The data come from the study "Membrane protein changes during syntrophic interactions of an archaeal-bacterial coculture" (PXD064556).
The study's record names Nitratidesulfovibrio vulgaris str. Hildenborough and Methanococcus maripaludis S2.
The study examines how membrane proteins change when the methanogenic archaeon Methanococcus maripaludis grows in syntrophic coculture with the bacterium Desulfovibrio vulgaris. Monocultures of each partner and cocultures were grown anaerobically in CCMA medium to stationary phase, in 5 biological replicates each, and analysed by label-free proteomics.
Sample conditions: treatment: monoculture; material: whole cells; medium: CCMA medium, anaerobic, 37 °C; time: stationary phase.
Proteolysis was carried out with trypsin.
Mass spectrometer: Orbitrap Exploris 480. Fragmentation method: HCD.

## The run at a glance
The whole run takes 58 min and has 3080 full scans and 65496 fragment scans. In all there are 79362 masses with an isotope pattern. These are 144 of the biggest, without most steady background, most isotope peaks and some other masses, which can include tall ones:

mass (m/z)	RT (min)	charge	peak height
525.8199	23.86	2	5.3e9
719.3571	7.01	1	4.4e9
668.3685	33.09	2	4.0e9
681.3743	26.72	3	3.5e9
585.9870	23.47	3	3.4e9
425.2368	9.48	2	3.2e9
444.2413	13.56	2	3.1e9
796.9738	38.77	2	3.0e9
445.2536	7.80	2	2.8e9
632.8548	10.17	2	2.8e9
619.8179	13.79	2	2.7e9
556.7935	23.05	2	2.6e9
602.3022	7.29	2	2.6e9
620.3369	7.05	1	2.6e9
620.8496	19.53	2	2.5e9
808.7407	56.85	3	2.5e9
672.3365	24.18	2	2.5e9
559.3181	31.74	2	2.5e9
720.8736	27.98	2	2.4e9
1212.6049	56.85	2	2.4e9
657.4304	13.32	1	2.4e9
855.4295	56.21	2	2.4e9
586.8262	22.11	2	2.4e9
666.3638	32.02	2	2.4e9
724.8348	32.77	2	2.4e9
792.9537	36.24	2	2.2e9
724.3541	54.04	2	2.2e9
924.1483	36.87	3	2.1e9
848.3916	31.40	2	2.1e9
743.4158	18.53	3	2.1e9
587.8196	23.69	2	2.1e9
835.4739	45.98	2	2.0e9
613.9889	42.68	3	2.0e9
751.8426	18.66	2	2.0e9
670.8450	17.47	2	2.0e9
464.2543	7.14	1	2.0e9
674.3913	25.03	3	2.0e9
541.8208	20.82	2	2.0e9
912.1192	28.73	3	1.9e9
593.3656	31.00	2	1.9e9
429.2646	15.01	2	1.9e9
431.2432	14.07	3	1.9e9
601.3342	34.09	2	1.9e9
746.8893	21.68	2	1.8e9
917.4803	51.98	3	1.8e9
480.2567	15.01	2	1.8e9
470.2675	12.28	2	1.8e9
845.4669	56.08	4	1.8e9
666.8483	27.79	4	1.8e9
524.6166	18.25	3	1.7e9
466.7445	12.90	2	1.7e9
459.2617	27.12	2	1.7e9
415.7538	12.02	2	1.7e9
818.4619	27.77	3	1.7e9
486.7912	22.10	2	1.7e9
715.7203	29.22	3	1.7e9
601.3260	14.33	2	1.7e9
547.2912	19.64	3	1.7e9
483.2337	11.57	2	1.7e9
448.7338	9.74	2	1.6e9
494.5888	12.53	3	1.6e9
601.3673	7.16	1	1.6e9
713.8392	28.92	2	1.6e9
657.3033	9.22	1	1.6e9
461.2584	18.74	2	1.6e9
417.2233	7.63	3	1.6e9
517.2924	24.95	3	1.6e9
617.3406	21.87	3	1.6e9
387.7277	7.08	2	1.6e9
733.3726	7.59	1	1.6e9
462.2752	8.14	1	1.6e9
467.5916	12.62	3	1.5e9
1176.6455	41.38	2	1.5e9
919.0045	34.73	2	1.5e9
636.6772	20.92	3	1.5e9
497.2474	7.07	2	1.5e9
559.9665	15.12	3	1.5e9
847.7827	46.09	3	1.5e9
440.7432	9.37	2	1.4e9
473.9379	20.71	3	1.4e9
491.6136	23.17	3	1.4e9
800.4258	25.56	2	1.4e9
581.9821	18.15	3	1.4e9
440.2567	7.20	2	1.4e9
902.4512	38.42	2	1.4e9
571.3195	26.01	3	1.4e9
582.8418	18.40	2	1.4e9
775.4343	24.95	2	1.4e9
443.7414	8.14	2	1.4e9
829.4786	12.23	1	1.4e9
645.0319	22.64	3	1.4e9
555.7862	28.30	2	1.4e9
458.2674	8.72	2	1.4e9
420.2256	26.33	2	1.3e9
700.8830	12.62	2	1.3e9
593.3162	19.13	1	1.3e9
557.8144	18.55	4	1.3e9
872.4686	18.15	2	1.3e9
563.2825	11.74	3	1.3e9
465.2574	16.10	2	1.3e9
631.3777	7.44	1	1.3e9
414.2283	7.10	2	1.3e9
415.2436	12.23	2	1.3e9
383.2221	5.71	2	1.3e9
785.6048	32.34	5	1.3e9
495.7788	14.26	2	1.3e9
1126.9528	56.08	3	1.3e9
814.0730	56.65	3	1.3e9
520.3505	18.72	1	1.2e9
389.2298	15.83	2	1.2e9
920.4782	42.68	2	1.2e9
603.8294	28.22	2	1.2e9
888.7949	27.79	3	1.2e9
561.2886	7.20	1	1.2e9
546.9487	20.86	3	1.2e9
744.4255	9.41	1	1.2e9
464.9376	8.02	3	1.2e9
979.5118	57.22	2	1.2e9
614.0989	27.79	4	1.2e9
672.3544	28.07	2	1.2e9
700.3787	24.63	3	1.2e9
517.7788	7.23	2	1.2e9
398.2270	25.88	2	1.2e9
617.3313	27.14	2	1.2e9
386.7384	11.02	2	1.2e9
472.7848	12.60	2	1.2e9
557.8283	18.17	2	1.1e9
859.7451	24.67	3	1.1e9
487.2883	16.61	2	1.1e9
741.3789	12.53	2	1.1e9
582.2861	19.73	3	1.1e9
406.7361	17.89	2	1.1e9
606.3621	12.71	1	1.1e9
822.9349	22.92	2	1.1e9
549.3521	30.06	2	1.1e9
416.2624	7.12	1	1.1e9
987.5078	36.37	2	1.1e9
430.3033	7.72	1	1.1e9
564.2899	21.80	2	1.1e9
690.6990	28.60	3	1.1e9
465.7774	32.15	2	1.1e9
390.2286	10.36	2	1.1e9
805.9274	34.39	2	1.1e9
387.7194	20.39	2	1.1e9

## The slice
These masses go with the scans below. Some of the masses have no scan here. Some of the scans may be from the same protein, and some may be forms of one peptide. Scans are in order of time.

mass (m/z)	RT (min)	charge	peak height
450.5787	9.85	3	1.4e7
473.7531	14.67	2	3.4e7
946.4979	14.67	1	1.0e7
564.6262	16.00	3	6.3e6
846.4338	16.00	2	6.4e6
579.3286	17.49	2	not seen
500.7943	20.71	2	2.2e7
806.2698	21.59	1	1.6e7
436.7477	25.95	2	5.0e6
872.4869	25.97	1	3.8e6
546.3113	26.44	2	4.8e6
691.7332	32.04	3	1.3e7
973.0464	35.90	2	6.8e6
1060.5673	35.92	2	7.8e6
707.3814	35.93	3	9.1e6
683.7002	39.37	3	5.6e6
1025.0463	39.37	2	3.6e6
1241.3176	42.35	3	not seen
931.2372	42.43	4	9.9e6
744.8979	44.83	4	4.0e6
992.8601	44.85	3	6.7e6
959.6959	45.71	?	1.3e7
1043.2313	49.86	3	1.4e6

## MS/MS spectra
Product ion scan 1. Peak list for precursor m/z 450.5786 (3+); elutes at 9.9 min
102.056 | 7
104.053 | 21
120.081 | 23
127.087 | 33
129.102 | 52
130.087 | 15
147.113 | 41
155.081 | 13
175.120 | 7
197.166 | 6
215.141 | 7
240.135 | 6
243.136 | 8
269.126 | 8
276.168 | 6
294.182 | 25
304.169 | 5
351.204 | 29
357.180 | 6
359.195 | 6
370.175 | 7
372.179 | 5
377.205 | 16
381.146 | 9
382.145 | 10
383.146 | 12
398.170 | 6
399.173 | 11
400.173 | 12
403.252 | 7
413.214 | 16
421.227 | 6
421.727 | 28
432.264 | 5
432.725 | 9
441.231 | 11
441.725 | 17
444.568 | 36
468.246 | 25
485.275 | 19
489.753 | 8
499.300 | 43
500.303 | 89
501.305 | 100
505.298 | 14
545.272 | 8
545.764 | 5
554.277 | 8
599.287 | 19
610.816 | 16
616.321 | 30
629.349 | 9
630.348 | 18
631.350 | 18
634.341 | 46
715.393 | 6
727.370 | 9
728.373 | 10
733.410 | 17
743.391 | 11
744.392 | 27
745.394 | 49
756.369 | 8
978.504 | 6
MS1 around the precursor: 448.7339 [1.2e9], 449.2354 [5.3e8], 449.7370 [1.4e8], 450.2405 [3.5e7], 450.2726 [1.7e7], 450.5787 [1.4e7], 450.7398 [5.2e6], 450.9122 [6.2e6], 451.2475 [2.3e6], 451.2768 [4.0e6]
Hits: unassigned

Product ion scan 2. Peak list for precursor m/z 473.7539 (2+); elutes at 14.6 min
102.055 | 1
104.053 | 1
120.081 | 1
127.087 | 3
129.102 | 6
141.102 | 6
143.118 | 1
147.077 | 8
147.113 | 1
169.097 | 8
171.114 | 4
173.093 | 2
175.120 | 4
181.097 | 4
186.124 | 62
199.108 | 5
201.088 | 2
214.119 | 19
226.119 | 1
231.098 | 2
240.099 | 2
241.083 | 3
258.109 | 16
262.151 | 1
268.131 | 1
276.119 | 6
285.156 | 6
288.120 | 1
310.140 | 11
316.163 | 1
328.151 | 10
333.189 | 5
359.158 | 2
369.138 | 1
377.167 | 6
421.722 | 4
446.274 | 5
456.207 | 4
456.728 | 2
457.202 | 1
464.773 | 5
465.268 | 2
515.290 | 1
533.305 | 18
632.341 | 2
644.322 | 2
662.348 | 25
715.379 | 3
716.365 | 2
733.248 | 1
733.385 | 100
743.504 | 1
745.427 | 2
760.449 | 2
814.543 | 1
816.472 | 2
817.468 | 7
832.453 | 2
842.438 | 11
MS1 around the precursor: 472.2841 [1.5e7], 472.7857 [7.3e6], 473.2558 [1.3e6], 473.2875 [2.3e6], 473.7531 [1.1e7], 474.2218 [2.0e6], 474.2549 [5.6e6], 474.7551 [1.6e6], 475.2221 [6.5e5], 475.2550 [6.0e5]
Hits:
1. NVAESLASR (near certain, 99%)
From: Transcription elongation factor Spt5 (spt5, Q6LXB8)
Fragment annotation: 175.120: y1+ | 262.151: y2+ | 333.189: y3+ | 446.274: y4+ | 533.305: y5+ | 662.348: y6+ | 733.385: y7+ | 832.453: y8+ | 214.119: b2+ | 285.156: b3+ | 316.163: y3-NH3+ | 515.290: y5-H2O+ | 715.379: y7-H2O+ | 716.365: y7-NH3+ | 268.131: b3-NH3+ | 186.124: a2+ | 143.118: VA-CO internal | 171.114: VA internal | 173.093: AE-CO internal | 201.088: AE internal | 288.120: AES internal | 102.055: E immonium

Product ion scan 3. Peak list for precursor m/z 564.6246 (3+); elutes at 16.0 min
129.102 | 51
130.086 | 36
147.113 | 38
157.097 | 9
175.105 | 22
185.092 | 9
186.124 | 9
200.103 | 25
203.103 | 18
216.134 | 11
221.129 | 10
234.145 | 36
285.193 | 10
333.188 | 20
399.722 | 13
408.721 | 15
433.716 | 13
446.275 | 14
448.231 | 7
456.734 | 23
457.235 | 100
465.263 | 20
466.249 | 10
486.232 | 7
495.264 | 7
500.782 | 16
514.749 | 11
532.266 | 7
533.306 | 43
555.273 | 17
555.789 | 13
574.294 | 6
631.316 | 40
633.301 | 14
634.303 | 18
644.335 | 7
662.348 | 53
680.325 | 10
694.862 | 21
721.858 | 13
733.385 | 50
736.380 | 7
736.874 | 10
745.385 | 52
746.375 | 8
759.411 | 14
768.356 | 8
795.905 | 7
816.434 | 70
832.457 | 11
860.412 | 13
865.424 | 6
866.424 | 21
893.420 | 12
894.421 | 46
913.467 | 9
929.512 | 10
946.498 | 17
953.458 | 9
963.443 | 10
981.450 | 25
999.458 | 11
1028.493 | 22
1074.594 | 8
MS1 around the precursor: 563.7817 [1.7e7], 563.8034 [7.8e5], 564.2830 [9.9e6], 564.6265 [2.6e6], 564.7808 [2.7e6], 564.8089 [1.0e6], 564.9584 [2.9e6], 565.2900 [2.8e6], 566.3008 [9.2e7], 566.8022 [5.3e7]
Against scan 2, the neutral mass is about 745.36 Da heavier. Recurring here: that scan's y3+, y4+, y5+, y6+, y7+ and y8+.
Hits:
1. TTTGQEKNVAESLASR (near certain, 99%)
From: Transcription elongation factor Spt5 (spt5, Q6LXB8)
Fragment annotation: 333.188: y3+ | 446.275: y4+ | 533.306: y5+ | 662.348: y6+ | 733.385: y7+ | 832.457: y8+ | 946.498: y9+ | 1074.594: y10+ | 694.862: y13++ | 745.385: y14++ | 795.905: y15++ | 203.103: b2+ | 746.375: b7+ | 860.412: b8+ | 644.335: y6-H2O+ | 736.380: y14-H2O++ | 736.874: y14-NH3++ | 185.092: b2-H2O+ | 175.105: a2+

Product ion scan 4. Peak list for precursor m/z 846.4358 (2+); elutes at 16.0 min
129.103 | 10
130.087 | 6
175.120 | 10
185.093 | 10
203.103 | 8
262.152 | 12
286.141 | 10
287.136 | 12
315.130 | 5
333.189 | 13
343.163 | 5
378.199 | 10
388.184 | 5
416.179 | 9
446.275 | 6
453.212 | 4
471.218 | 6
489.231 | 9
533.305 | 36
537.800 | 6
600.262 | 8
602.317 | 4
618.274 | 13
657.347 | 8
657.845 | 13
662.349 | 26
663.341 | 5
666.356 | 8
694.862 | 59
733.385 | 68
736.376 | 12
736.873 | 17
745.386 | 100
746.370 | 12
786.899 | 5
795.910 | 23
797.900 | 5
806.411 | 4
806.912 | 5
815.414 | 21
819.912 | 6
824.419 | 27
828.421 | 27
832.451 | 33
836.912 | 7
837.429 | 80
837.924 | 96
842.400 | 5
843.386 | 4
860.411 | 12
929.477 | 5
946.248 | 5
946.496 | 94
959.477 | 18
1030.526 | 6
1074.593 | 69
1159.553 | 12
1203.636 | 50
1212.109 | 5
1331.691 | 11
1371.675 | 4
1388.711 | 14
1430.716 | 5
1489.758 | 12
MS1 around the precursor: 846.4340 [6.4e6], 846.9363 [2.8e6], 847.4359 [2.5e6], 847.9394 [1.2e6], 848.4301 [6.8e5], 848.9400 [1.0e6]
Same neutral mass as scan 3, at another charge and at about the same time. The peaks in common include that scan's y6+, y7+, y8+, y9+, y10+, y13++, y14++ and y15++.
Hits:
1. TTTGQEKNVAESLASR (near certain, 99%)
From: Transcription elongation factor Spt5 (spt5, Q6LXB8)
Fragment annotation: 175.120: y1+ | 262.152: y2+ | 333.189: y3+ | 446.275: y4+ | 533.305: y5+ | 662.349: y6+ | 733.385: y7+ | 832.451: y8+ | 946.496: y9+ | 1074.593: y10+ | 537.800: y10++ | 1203.636: y11+ | 602.317: y11++ | 1331.691: y12+ | 666.356: y12++ | 1388.711: y13+ | 694.862: y13++ | 1489.758: y14+ | 745.386: y14++ | 795.910: y15++ | 203.103: b2+ | 489.231: b5+ | 618.274: b6+ | 746.370: b7+ | 860.411: b8+ | 959.477: b9+ | 1030.526: b10+ | 1159.553: b11+ | 1430.716: b14+ | 929.477: y9-NH3+ | 657.347: y12-H2O++ | 657.845: y12-NH3++ | 1371.675: y13-NH3+ | 736.376: y14-H2O++ | 736.873: y14-NH3++ | 786.899: y15-H2O++ | 185.093: b2-H2O+ | 286.141: b3-H2O+ | 343.163: b4-H2O+ | 471.218: b5-H2O+ | 600.262: b6-H2O+ | 842.400: b8-H2O+ | 843.386: b8-NH3+ | 837.429: precursor-H2O++ | 837.924: precursor-NH3++ | 287.136: TGQ internal | 315.130: GQE internal | 388.184: TTGQ internal | 416.179: TGQE internal

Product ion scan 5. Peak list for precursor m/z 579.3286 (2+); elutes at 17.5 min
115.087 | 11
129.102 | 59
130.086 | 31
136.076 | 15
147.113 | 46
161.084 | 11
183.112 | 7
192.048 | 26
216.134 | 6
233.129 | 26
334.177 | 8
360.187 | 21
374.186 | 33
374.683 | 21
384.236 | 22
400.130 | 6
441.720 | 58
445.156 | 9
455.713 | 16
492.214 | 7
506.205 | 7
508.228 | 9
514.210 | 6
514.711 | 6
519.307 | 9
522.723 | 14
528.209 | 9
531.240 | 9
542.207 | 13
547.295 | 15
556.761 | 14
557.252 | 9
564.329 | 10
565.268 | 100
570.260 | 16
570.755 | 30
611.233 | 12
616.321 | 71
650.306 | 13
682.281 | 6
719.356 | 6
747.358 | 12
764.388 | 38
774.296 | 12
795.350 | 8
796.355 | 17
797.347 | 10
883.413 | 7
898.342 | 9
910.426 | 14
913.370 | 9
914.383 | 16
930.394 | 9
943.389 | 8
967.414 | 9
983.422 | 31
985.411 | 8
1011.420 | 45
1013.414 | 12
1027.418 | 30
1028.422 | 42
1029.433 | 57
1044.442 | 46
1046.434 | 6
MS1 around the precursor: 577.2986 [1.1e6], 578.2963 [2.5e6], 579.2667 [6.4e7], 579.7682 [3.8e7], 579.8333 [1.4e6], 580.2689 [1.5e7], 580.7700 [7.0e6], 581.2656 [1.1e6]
Hits: no reliable match

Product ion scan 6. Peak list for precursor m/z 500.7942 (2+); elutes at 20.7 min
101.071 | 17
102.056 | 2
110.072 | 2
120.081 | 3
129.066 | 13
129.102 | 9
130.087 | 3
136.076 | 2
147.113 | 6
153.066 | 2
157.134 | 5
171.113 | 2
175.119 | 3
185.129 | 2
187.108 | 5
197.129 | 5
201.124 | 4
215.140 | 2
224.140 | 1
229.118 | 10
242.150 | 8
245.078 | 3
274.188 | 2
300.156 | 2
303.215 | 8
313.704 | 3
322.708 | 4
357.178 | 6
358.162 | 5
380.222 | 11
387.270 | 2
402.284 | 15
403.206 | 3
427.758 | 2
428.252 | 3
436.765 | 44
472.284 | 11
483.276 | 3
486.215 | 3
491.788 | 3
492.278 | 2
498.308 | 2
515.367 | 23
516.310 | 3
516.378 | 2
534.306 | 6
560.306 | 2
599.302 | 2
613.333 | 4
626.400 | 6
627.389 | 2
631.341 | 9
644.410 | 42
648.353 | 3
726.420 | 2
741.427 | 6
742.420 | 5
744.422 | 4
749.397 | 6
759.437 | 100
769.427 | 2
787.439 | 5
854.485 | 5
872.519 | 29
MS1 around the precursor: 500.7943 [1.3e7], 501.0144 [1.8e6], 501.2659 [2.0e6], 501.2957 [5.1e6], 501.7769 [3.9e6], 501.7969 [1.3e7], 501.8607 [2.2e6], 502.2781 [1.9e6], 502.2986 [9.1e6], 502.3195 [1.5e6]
Hits:
1. GALDELVRK (near certain, 99%)
From: Transcription elongation factor Spt5 (spt5, Q6LXB8)
Fragment annotation: 147.113: y1+ | 303.215: y2+ | 402.284: y3+ | 515.367: y4+ | 644.410: y5+ | 322.708: y5++ | 759.437: y6+ | 380.222: y6++ | 872.519: y7+ | 436.765: y7++ | 472.284: y8++ | 129.066: b2+ | 242.150: b3+ | 357.178: b4+ | 486.215: b5+ | 599.302: b6+ | 129.102: y1-H2O+ | 130.087: y1-NH3+ | 626.400: y5-H2O+ | 627.389: y5-NH3+ | 313.704: y5-H2O++ | 741.427: y6-H2O+ | 427.758: y7-H2O++ | 428.252: y7-NH3++ | 224.140: b3-H2O+ | 101.071: a2+ | 491.788: precursor-H2O++ | 492.278: precursor-NH3++ | 157.134: AL-CO internal | 185.129: AL internal | 201.124: LD-CO internal | 229.118: LD internal | 245.078: DE internal | 300.156: ALD internal | 358.162: LDE internal | 498.308: ELVR internal | 102.056: E immonium

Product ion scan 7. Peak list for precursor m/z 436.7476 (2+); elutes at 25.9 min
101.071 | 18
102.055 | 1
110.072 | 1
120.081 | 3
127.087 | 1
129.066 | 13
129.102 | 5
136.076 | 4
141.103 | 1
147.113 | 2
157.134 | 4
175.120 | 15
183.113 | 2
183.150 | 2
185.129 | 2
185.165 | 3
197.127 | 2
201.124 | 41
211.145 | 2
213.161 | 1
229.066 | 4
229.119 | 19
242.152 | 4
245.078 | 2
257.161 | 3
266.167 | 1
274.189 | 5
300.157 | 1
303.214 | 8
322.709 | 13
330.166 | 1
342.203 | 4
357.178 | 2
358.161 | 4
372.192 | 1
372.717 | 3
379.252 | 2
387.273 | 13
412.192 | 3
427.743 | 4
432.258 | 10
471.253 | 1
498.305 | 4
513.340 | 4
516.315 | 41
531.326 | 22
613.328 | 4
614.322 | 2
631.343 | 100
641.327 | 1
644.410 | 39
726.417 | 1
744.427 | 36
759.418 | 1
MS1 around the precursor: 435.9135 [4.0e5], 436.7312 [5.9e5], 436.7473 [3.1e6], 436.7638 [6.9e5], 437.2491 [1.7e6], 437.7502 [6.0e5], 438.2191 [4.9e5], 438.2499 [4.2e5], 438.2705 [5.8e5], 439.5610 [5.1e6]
Against scan 6, this peptide measures about 128.09 Da lighter. Shared peaks include that scan's b2+, b3+ and b4+. Moved by the same mass: scan 6's y2+ to 175.120 (y1+ here), y3+ to 274.189 (y2+ here), y4+ to 387.273 (y3+ here), y5+ to 516.315 (y4+ here), y6+ to 631.343 (y5+ here).
Hits:
1. GALDELVR (near certain, 99%)
From: Transcription elongation factor Spt5 (spt5, Q6LXB8)
Fragment annotation: 175.120: y1+ | 274.189: y2+ | 387.273: y3+ | 516.315: y4+ | 631.343: y5+ | 744.427: y6+ | 372.717: y6++ | 129.066: b2+ | 242.152: b3+ | 357.178: b4+ | 257.161: y2-NH3+ | 498.305: y4-H2O+ | 613.328: y5-H2O+ | 614.322: y5-NH3+ | 726.417: y6-H2O+ | 101.071: a2+ | 427.743: precursor-H2O++ | 157.134: AL-CO internal | 185.129: AL internal | 185.165: LV-CO internal | 201.124: LD-CO internal | 213.161: LV internal | 229.119: LD internal | 245.078: DE internal | 300.157: ALD internal | 342.203: ELV internal | 358.161: LDE internal | 102.055: E immonium

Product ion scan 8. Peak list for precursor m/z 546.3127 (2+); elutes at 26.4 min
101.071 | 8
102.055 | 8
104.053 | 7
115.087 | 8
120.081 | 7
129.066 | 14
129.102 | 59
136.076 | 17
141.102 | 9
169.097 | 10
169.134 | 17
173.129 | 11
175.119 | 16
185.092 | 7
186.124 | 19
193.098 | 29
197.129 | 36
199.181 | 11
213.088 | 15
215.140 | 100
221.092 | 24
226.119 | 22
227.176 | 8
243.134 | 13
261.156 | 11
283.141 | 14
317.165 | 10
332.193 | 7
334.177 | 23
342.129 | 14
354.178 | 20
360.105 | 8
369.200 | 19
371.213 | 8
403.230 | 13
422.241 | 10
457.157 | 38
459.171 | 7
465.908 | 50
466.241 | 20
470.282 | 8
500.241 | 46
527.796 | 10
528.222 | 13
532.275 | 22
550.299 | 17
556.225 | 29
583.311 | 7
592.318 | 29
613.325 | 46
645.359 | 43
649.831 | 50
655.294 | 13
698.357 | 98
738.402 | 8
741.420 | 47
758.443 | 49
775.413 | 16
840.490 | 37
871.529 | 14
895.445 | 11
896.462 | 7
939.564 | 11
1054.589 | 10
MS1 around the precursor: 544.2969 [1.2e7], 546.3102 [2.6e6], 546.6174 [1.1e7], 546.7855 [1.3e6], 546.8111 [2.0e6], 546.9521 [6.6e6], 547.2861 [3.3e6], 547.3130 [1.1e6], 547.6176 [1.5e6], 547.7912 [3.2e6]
Hits:
1. GYILIEAANK (near certain, 99%)
From: Transcription elongation factor Spt5 (spt5, Q6LXB8)
Fragment annotation: 261.156: y2+ | 332.193: y3+ | 403.230: y4+ | 532.275: y5+ | 645.359: y6+ | 758.443: y7+ | 871.529: y8+ | 221.092: b2+ | 334.177: b3+ | 129.102: y1-H2O+ | 741.420: y7-NH3+ | 371.213: y7-NH3++ | 193.098: a2+ | 102.055: E immonium | 136.076: Y immonium
Apparently also in the isolation window: EIPDEDVVKIMGHR, charge 3, m/z 546.62; its peaks: 175.119: y1+ | 243.134: b2+ | 369.200: y3+ | 500.241: y4+ | 613.325: y5+ | 840.490: y7+ | 939.564: y8+ | 1054.589: y9+

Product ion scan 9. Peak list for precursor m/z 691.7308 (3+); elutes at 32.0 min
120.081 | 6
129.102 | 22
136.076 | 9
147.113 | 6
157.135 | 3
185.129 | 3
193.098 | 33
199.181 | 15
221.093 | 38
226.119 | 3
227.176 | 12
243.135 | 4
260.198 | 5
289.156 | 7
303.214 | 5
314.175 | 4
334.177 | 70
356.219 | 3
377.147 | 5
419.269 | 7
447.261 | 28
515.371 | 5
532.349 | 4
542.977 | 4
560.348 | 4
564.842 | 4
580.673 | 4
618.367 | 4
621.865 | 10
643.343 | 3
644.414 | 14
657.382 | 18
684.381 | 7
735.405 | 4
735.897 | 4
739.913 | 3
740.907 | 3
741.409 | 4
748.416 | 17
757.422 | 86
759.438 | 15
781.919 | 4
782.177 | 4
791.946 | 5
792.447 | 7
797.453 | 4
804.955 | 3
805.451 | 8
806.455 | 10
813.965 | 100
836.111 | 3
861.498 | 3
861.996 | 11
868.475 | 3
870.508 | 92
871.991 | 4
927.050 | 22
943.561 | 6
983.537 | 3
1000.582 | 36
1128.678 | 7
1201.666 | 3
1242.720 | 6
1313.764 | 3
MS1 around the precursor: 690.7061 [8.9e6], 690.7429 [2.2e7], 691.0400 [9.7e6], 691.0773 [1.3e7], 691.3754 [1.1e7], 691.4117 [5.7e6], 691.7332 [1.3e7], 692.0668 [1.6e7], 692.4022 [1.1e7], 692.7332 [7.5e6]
Against scan 8, the neutral mass is about 981.56 Da heavier. Recurring here: scan 8's b2+ and b3+. Moved by the same mass: that scan's y2+ to 1242.720 (y11+ here), y3+ to 1313.764 (y12+ here).
Hits:
1. GYILIEAANKGALDELVRK (near certain, 99%)
From: Transcription elongation factor Spt5 (spt5, Q6LXB8)
Fragment annotation: 147.113: y1+ | 303.214: y2+ | 515.371: y4+ | 644.414: y5+ | 759.438: y6+ | 943.561: y8+ | 1000.582: y9+ | 1128.678: y10+ | 564.842: y10++ | 1242.720: y11+ | 621.865: y11++ | 1313.764: y12+ | 657.382: y12++ | 757.422: y14++ | 813.965: y15++ | 870.508: y16++ | 580.673: y16+++ | 927.050: y17++ | 618.367: y17+++ | 221.093: b2+ | 334.177: b3+ | 447.261: b4+ | 560.348: b5+ | 1201.666: b12+ | 129.102: y1-H2O+ | 684.381: y13-NH3++ | 748.416: y14-H2O++ | 804.955: y15-H2O++ | 805.451: y15-NH3++ | 861.498: y16-H2O++ | 861.996: y16-NH3++ | 193.098: a2+ | 419.269: a4+ | 532.349: a5+ | 157.135: AL-CO internal | 185.129: AL internal | 199.181: IL-CO internal | 227.176: IL internal | 243.135: IE internal | 314.175: IEA internal | 356.219: LIE internal | 136.076: Y immonium

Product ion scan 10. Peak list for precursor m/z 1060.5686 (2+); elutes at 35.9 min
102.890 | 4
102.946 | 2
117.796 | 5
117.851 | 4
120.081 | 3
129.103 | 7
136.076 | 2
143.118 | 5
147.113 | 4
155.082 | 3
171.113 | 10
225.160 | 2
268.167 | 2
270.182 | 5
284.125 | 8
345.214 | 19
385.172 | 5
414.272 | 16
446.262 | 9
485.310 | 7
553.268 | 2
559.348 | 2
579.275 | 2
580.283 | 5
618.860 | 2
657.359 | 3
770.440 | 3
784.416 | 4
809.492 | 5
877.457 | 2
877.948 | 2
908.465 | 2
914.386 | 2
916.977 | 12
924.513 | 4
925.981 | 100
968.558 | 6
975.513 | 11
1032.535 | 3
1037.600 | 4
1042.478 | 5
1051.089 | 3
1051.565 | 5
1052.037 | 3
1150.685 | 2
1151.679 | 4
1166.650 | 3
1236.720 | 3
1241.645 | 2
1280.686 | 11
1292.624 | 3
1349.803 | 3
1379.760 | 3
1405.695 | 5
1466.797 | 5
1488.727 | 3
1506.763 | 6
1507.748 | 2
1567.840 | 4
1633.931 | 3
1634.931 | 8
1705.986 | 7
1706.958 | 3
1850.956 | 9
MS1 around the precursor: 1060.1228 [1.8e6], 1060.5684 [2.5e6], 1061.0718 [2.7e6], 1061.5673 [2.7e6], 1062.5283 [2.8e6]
Hits:
1. GIVPGETSVNELDHLLTPTK (near certain, 99%)
From: Transcription elongation factor Spt5 (spt5, Q6LXB8)
Fragment annotation: 147.113: y1+ | 345.214: y3+ | 446.262: y4+ | 559.348: y5+ | 809.492: y7+ | 924.513: y8+ | 1037.600: y9+ | 1166.650: y10+ | 1280.686: y11+ | 1379.760: y12+ | 1466.797: y13+ | 1567.840: y14+ | 784.416: y14++ | 877.457: y16++ | 1850.956: y17+ | 925.981: y17++ | 975.513: y18++ | 171.113: b2+ | 270.182: b3+ | 129.103: y1-H2O+ | 916.977: y17-H2O++ | 143.118: a2+ | 1051.565: precursor-H2O++ | 155.082: PG internal | 284.125: PGE internal | 385.172: PGET internal
Apparently also in the isolation window: AREILSAGGIPAVIIGDAPGIK, charge 2, m/z 1059.62; its peaks: 414.272: y4+ | 485.310: y5+ | 657.359: y7+ | 770.440: y8+ | 968.558: b10+ | 1150.685: y12+ | 1633.931: b17+

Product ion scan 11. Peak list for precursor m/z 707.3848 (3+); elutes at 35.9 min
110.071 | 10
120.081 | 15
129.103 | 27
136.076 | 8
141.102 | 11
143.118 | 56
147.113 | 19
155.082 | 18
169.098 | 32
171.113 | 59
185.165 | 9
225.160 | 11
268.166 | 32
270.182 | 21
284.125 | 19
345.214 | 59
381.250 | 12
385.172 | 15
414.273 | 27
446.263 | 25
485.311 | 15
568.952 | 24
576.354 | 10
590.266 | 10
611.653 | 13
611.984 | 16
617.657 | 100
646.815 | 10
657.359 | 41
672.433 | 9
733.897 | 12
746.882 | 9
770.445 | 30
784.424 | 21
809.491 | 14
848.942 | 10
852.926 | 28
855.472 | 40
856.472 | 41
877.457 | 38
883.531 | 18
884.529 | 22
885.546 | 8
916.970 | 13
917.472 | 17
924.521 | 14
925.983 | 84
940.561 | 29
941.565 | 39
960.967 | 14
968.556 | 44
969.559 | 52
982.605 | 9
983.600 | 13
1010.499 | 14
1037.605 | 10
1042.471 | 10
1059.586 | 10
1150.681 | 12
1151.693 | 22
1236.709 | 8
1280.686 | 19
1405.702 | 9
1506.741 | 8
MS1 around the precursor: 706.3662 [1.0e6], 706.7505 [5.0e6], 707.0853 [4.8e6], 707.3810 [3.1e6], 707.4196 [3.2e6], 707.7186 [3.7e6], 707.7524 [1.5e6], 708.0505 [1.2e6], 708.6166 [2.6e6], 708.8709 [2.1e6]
The same neutral mass as scan 10, at another charge and at about the same time. The peaks in common include scan 10's y4+, y7+, y8+, y9+, y11+, y14++, y16++ and y17++.
Hits:
1. GIVPGETSVNELDHLLTPTK (near certain, 99%)
From: Transcription elongation factor Spt5 (spt5, Q6LXB8)
Fragment annotation: 147.113: y1+ | 345.214: y3+ | 446.263: y4+ | 672.433: y6+ | 809.491: y7+ | 924.521: y8+ | 1037.605: y9+ | 1280.686: y11+ | 733.897: y13++ | 784.424: y14++ | 848.942: y15++ | 877.457: y16++ | 925.983: y17++ | 617.657: y17+++ | 171.113: b2+ | 270.182: b3+ | 129.103: y1-H2O+ | 916.970: y17-H2O++ | 917.472: y17-NH3++ | 143.118: a2+ | 284.125: PGE internal | 385.172: PGET internal | 110.071: H immonium
Apparently also in the isolation window: AREILSAGGIPAVIIGDAPGIK, charge 3, m/z 706.75; its peaks: 414.273: y4+ | 485.311: y5+ | 657.359: y7+ | 770.445: y8+ | 855.472: b9+ | 883.531: y9+ | 968.556: b10+ | 1150.681: y12+

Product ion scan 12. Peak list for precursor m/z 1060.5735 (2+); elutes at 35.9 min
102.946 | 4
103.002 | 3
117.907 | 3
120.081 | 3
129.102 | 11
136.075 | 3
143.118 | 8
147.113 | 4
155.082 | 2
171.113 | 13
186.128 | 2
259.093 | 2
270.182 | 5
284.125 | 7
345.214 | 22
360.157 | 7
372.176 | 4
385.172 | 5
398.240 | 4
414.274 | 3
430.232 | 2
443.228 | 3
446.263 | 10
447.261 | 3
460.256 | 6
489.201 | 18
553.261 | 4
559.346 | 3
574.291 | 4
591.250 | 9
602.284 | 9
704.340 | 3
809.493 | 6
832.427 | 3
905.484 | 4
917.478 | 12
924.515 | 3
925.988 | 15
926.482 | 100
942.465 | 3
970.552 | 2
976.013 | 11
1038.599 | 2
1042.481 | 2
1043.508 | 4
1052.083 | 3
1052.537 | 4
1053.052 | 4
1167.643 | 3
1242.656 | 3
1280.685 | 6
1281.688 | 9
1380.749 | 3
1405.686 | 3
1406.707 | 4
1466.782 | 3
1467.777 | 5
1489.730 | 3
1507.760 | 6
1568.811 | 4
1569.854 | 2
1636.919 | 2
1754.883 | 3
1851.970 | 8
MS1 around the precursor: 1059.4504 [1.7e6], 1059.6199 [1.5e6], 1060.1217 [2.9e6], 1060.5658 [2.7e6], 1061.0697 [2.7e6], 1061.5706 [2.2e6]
The same neutral mass as scan 11, in a different charge state and at about the same time. Shared peaks include that scan's b3+, y1+, y3+, y4+, y7+, y8+, y11+ and y17++.
Hits:
1. GIVPGETSVNELDHLLTPTK (near certain, 99%)
From: Transcription elongation factor Spt5 (spt5, Q6LXB8)
Fragment annotation: 147.113: y1+ | 345.214: y3+ | 446.263: y4+ | 559.346: y5+ | 809.493: y7+ | 924.515: y8+ | 1280.685: y11+ | 1466.782: y13+ | 925.988: y17++ | 171.113: b2+ | 270.182: b3+ | 129.102: y1-H2O+ | 143.118: a2+ | 284.125: PGE internal | 385.172: PGET internal | 1281.688: y11+ isotope | 1467.777: y13+ isotope

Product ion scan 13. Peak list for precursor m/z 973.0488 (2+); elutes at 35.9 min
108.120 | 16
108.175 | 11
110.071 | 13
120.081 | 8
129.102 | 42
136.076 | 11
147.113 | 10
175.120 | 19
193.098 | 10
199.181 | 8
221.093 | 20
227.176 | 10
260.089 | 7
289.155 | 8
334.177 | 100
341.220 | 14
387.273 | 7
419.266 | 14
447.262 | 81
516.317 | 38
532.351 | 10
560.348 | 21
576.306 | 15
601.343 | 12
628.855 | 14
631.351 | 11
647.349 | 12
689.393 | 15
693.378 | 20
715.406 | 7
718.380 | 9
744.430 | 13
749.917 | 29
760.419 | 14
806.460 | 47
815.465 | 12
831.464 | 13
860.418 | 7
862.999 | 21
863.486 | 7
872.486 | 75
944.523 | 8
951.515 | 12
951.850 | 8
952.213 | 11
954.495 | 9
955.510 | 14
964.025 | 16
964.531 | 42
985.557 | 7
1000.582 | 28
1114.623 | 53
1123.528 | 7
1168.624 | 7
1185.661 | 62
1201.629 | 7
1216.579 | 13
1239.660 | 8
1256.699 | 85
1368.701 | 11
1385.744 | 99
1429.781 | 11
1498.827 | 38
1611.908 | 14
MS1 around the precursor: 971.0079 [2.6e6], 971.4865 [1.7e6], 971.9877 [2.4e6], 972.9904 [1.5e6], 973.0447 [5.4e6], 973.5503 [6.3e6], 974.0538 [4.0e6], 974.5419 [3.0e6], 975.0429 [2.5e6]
Against scan 9, this peptide measures about 128.09 Da lighter. The peaks in common include scan 9's b2+, b3+, b4+ and b5+. Shifted by that mass: scan 9's y5+ to 516.317 (y4+ here), y8+ to 815.465 (y7+ here), y9+ to 872.486 (y8+ here), y10+ to 1000.582 (y9+ here), y11+ to 1114.623 (y10+ here).
Hits:
1. GYILIEAANKGALDELVR (near certain, 99%)
From: Transcription elongation factor Spt5 (spt5, Q6LXB8)
Fragment annotation: 175.120: y1+ | 387.273: y3+ | 516.317: y4+ | 744.430: y6+ | 815.465: y7+ | 872.486: y8+ | 1000.582: y9+ | 1114.623: y10+ | 1185.661: y11+ | 1256.699: y12+ | 628.855: y12++ | 1385.744: y13+ | 693.378: y13++ | 1498.827: y14+ | 749.917: y14++ | 1611.908: y15+ | 806.460: y15++ | 862.999: y16++ | 221.093: b2+ | 334.177: b3+ | 447.262: b4+ | 560.348: b5+ | 689.393: b6+ | 760.419: b7+ | 831.464: b8+ | 1429.781: b14+ | 193.098: a2+ | 419.266: a4+ | 532.351: a5+ | 964.531: precursor-NH3++ | 199.181: IL-CO internal | 227.176: IL internal | 136.076: Y immonium

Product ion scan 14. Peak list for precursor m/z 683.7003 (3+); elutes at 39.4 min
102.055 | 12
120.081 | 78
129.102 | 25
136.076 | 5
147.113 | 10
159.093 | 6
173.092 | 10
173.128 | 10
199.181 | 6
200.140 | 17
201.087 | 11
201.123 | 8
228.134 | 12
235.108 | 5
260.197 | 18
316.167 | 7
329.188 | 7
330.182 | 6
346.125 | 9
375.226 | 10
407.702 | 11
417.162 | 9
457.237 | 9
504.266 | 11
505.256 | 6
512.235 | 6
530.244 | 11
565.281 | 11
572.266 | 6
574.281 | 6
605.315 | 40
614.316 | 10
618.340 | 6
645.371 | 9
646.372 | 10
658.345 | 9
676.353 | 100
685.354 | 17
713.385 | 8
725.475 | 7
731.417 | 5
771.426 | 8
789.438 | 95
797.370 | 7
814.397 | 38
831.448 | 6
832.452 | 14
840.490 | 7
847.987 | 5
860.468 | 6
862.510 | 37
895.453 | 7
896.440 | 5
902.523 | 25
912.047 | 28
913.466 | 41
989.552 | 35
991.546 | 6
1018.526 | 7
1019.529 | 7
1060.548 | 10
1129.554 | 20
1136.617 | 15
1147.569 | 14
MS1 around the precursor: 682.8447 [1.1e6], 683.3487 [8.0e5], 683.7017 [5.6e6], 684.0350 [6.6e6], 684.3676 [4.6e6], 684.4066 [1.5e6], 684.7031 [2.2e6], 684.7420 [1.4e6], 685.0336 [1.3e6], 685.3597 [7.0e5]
Hits:
1. AEKENLEVFSILATEDLK (near certain, 99%)
From: Transcription elongation factor Spt5 (spt5, Q6LXB8)
Fragment annotation: 147.113: y1+ | 260.197: y2+ | 375.226: y3+ | 504.266: y4+ | 605.315: y5+ | 676.353: y6+ | 789.438: y7+ | 902.523: y8+ | 989.552: y9+ | 1136.617: y10+ | 201.087: b2+ | 329.188: b3+ | 572.266: b5+ | 685.354: b6+ | 814.397: b7+ | 407.702: b7++ | 913.466: b8+ | 457.237: b8++ | 1147.569: b10+ | 574.281: b10++ | 895.453: b16++ | 129.102: y1-H2O+ | 658.345: y6-H2O+ | 771.426: y7-H2O+ | 797.370: b7-NH3+ | 896.440: b8-NH3+ | 1129.554: b10-H2O+ | 565.281: b10-H2O++ | 173.092: a2+ | 173.128: SI-CO internal | 200.140: NL-CO internal | 201.123: SI internal | 228.134: NL internal | 235.108: FS internal | 346.125: TED internal | 417.162: ATED internal | 102.055: E immonium | 120.081: F immonium
Apparently also in the isolation window: VIGYKEMGLEAELIQMAR, charge 3, m/z 684.36; its peaks: 505.256: y4+ | 618.340: y5+ | 860.468: y7+ | 1060.548: y9+

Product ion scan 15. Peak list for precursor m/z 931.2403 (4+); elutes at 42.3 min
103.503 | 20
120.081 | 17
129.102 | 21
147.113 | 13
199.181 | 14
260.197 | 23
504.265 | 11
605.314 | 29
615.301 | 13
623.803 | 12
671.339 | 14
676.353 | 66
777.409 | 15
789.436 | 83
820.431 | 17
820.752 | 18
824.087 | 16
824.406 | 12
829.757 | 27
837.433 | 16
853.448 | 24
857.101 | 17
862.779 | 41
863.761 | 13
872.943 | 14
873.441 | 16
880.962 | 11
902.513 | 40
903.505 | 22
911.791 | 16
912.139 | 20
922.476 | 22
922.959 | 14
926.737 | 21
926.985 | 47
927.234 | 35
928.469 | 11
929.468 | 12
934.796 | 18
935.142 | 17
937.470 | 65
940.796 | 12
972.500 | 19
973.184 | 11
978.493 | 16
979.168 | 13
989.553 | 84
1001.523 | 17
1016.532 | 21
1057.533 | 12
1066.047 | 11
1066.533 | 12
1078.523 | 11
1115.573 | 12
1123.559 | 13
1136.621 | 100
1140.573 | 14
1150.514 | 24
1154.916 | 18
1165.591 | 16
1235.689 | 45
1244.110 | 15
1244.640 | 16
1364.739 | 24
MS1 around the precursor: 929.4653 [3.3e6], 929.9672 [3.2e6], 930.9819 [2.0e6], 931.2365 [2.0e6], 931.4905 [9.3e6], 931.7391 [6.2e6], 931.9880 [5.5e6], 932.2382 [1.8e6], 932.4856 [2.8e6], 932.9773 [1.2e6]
Compared with scan 14, the neutral mass is about 1672.85 Da heavier. The peaks in common include scan 14's y2+, y4+, y5+, y6+, y7+, y8+, y9+ and y10+. Moved by the same mass, divided by the ion's charge: scan 14's b7++ to 1244.110 (b23++ here).
Hits:
1. TTTGQEKNVAESLASRAEKENLEVFSILATEDLK (near certain, 99%)
From: Transcription elongation factor Spt5 (spt5, Q6LXB8)
Fragment annotation: 147.113: y1+ | 260.197: y2+ | 504.265: y4+ | 605.314: y5+ | 676.353: y6+ | 789.436: y7+ | 902.513: y8+ | 989.553: y9+ | 1136.621: y10+ | 1235.689: y11+ | 1364.739: y12+ | 623.803: b12++ | 837.433: b16++ | 872.943: b17++ | 937.470: b18++ | 1001.523: b19++ | 1066.047: b20++ | 1244.110: b23++ | 829.757: b23+++ | 862.779: b24+++ | 911.791: b25+++ | 940.796: b26+++ | 978.493: b27+++ | 1154.916: b32+++ | 129.102: y1-H2O+ | 1016.532: y18-NH3++ | 671.339: b13-H2O++ | 928.469: b18-H2O++ | 1057.533: b20-NH3++ | 926.737: precursor-H2O++++ | 926.985: precursor-NH3++++ | 120.081: F immonium | 873.441: b17++ isotope | 927.234: precursor-NH3++++ isotope

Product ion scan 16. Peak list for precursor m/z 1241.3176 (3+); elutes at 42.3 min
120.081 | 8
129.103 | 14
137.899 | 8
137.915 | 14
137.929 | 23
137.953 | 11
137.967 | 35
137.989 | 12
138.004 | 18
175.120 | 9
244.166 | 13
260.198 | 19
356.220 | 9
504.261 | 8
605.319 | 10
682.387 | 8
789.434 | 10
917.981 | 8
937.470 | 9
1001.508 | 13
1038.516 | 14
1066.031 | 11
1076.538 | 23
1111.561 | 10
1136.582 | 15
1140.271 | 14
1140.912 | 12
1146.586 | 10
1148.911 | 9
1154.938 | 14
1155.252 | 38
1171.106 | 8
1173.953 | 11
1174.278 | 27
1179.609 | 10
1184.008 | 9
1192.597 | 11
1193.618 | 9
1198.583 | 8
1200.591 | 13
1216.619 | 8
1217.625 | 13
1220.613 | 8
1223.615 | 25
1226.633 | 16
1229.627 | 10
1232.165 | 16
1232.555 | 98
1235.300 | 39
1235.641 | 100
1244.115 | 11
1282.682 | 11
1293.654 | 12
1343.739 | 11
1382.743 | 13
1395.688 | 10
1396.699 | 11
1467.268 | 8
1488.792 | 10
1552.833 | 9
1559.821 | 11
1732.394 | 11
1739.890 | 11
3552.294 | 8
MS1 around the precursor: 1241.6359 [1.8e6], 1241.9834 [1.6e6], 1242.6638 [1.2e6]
The same neutral mass as scan 15, at another charge and at about the same time. Recurring here: scan 15's b18++, b19++, b20++, b23++, y2+, y4+, y5+ and y7+.
Hits:
1. TTTGQEKNVAESLASRAEKENLEVFSILATEDLK (very likely, 90%)
From: Transcription elongation factor Spt5 (spt5, Q6LXB8)
Fragment annotation: 260.198: y2+ | 504.261: y4+ | 605.319: y5+ | 789.434: y7+ | 1146.586: y20++ | 1488.792: y27++ | 1552.833: y28++ | 1140.271: y31+++ | 1173.953: y32+++ | 937.470: b18++ | 1001.508: b19++ | 1066.031: b20++ | 1179.609: b22++ | 1244.115: b23++ | 1293.654: b24++ | 1467.268: b27++ | 129.103: y1-H2O+ | 1171.106: b22-NH3++ | 1235.300: precursor-H2O+++ | 1235.641: precursor-NH3+++ | 120.081: F immonium | 1174.278: y32+++ isotope

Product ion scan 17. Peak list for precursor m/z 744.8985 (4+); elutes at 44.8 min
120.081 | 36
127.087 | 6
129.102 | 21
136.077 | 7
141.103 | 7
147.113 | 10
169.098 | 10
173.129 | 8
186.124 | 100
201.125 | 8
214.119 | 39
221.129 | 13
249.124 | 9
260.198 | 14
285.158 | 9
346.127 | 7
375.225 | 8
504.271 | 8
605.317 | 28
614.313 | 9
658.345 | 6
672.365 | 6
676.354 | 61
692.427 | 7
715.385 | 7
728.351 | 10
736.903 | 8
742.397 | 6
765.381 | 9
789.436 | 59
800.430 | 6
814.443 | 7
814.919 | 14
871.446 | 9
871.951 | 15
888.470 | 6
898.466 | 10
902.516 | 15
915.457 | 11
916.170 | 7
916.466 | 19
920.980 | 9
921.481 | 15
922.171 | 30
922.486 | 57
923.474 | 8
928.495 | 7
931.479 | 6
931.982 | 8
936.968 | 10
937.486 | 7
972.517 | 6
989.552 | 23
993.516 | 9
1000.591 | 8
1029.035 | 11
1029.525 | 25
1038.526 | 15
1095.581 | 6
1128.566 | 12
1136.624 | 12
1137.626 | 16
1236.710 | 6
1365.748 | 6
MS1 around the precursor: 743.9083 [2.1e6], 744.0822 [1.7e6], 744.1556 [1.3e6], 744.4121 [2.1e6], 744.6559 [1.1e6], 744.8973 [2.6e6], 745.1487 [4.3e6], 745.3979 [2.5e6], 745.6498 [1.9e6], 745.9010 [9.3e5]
Relative to scan 16, the neutral mass is about 745.37 Da lighter. Shared peaks include scan 16's y2+, y4+, y5+ and y7+. Moved by the same mass, divided by the ion's charge: scan 16's b23++ to 871.446 (b16++ here), b24++ to 920.980 (b17++ here).
Hits:
1. NVAESLASRAEKENLEVFSILATEDLK (near certain, 99%)
From: Transcription elongation factor Spt5 (spt5, Q6LXB8)
Fragment annotation: 147.113: y1+ | 260.198: y2+ | 375.225: y3+ | 504.271: y4+ | 605.317: y5+ | 676.354: y6+ | 789.436: y7+ | 902.516: y8+ | 989.552: y9+ | 1136.624: y10+ | 214.119: b2+ | 285.158: b3+ | 614.313: b6+ | 928.495: b9+ | 1128.566: b11+ | 871.446: b16++ | 920.980: b17++ | 129.102: y1-H2O+ | 658.345: y6-H2O+ | 972.517: y9-NH3+ | 1029.035: b19-H2O++ | 1029.525: b19-NH3++ | 186.124: a2+ | 173.129: SL-CO internal | 201.125: SL internal | 346.127: TED internal | 120.081: F immonium | 871.951: b16++ isotope | 921.481: b17++ isotope | 1137.626: y10+ isotope

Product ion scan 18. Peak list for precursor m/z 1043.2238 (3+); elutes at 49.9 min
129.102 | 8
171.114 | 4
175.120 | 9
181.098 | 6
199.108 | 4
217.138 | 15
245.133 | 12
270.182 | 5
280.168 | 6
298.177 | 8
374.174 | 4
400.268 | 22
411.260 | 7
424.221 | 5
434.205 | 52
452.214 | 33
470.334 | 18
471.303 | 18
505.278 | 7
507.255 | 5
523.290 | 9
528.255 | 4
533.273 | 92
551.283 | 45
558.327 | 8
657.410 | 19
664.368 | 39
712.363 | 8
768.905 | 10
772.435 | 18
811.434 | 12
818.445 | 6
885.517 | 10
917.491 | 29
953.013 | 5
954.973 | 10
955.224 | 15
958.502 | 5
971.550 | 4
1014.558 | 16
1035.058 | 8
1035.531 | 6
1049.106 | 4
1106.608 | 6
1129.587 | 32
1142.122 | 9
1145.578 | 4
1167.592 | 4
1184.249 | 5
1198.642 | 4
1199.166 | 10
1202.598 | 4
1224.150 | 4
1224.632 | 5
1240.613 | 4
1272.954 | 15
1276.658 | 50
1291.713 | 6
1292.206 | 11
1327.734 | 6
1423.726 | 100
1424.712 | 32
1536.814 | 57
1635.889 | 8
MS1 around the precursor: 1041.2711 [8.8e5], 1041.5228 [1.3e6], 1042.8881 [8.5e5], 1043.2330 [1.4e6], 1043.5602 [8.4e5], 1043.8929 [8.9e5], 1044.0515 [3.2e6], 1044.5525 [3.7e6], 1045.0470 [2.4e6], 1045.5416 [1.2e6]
Hits: no peptide assigned

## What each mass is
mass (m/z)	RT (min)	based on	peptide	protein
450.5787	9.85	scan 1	not assigned	-
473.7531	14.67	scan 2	NVAESLASR	spt5
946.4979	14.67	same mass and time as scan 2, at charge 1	NVAESLASR	spt5
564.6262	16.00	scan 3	TTTGQEKNVAESLASR	spt5
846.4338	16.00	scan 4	TTTGQEKNVAESLASR	spt5
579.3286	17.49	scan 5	not assigned	-
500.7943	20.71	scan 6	GALDELVRK	spt5
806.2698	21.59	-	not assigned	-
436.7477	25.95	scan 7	GALDELVR	spt5
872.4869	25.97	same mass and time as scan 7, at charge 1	GALDELVR	spt5
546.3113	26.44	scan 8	GYILIEAANK	spt5
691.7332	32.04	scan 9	GYILIEAANKGALDELVRK	spt5
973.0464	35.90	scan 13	GYILIEAANKGALDELVR	spt5
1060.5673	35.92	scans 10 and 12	GIVPGETSVNELDHLLTPTK	spt5
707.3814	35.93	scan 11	GIVPGETSVNELDHLLTPTK	spt5
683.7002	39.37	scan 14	AEKENLEVFSILATEDLK	spt5
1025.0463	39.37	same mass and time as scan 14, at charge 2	AEKENLEVFSILATEDLK	spt5
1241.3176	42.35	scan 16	TTTGQEKNVAESLASRAEKENLEVFSILATEDLK	spt5
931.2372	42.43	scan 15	TTTGQEKNVAESLASRAEKENLEVFSILATEDLK	spt5
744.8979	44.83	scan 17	NVAESLASRAEKENLEVFSILATEDLK	spt5
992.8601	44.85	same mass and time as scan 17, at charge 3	NVAESLASRAEKENLEVFSILATEDLK	spt5
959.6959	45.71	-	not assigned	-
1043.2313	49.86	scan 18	not assigned	-

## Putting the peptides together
- Scans 2, 3, 4, 6, 7, 8, 9, 10, 11, 12, 13, 14, 15, 16 and 17: 11 peptides of Transcription elongation factor Spt5 (spt5, Q6LXB8). These scans cover residues 7-59 and 65-84 of its 146 residues.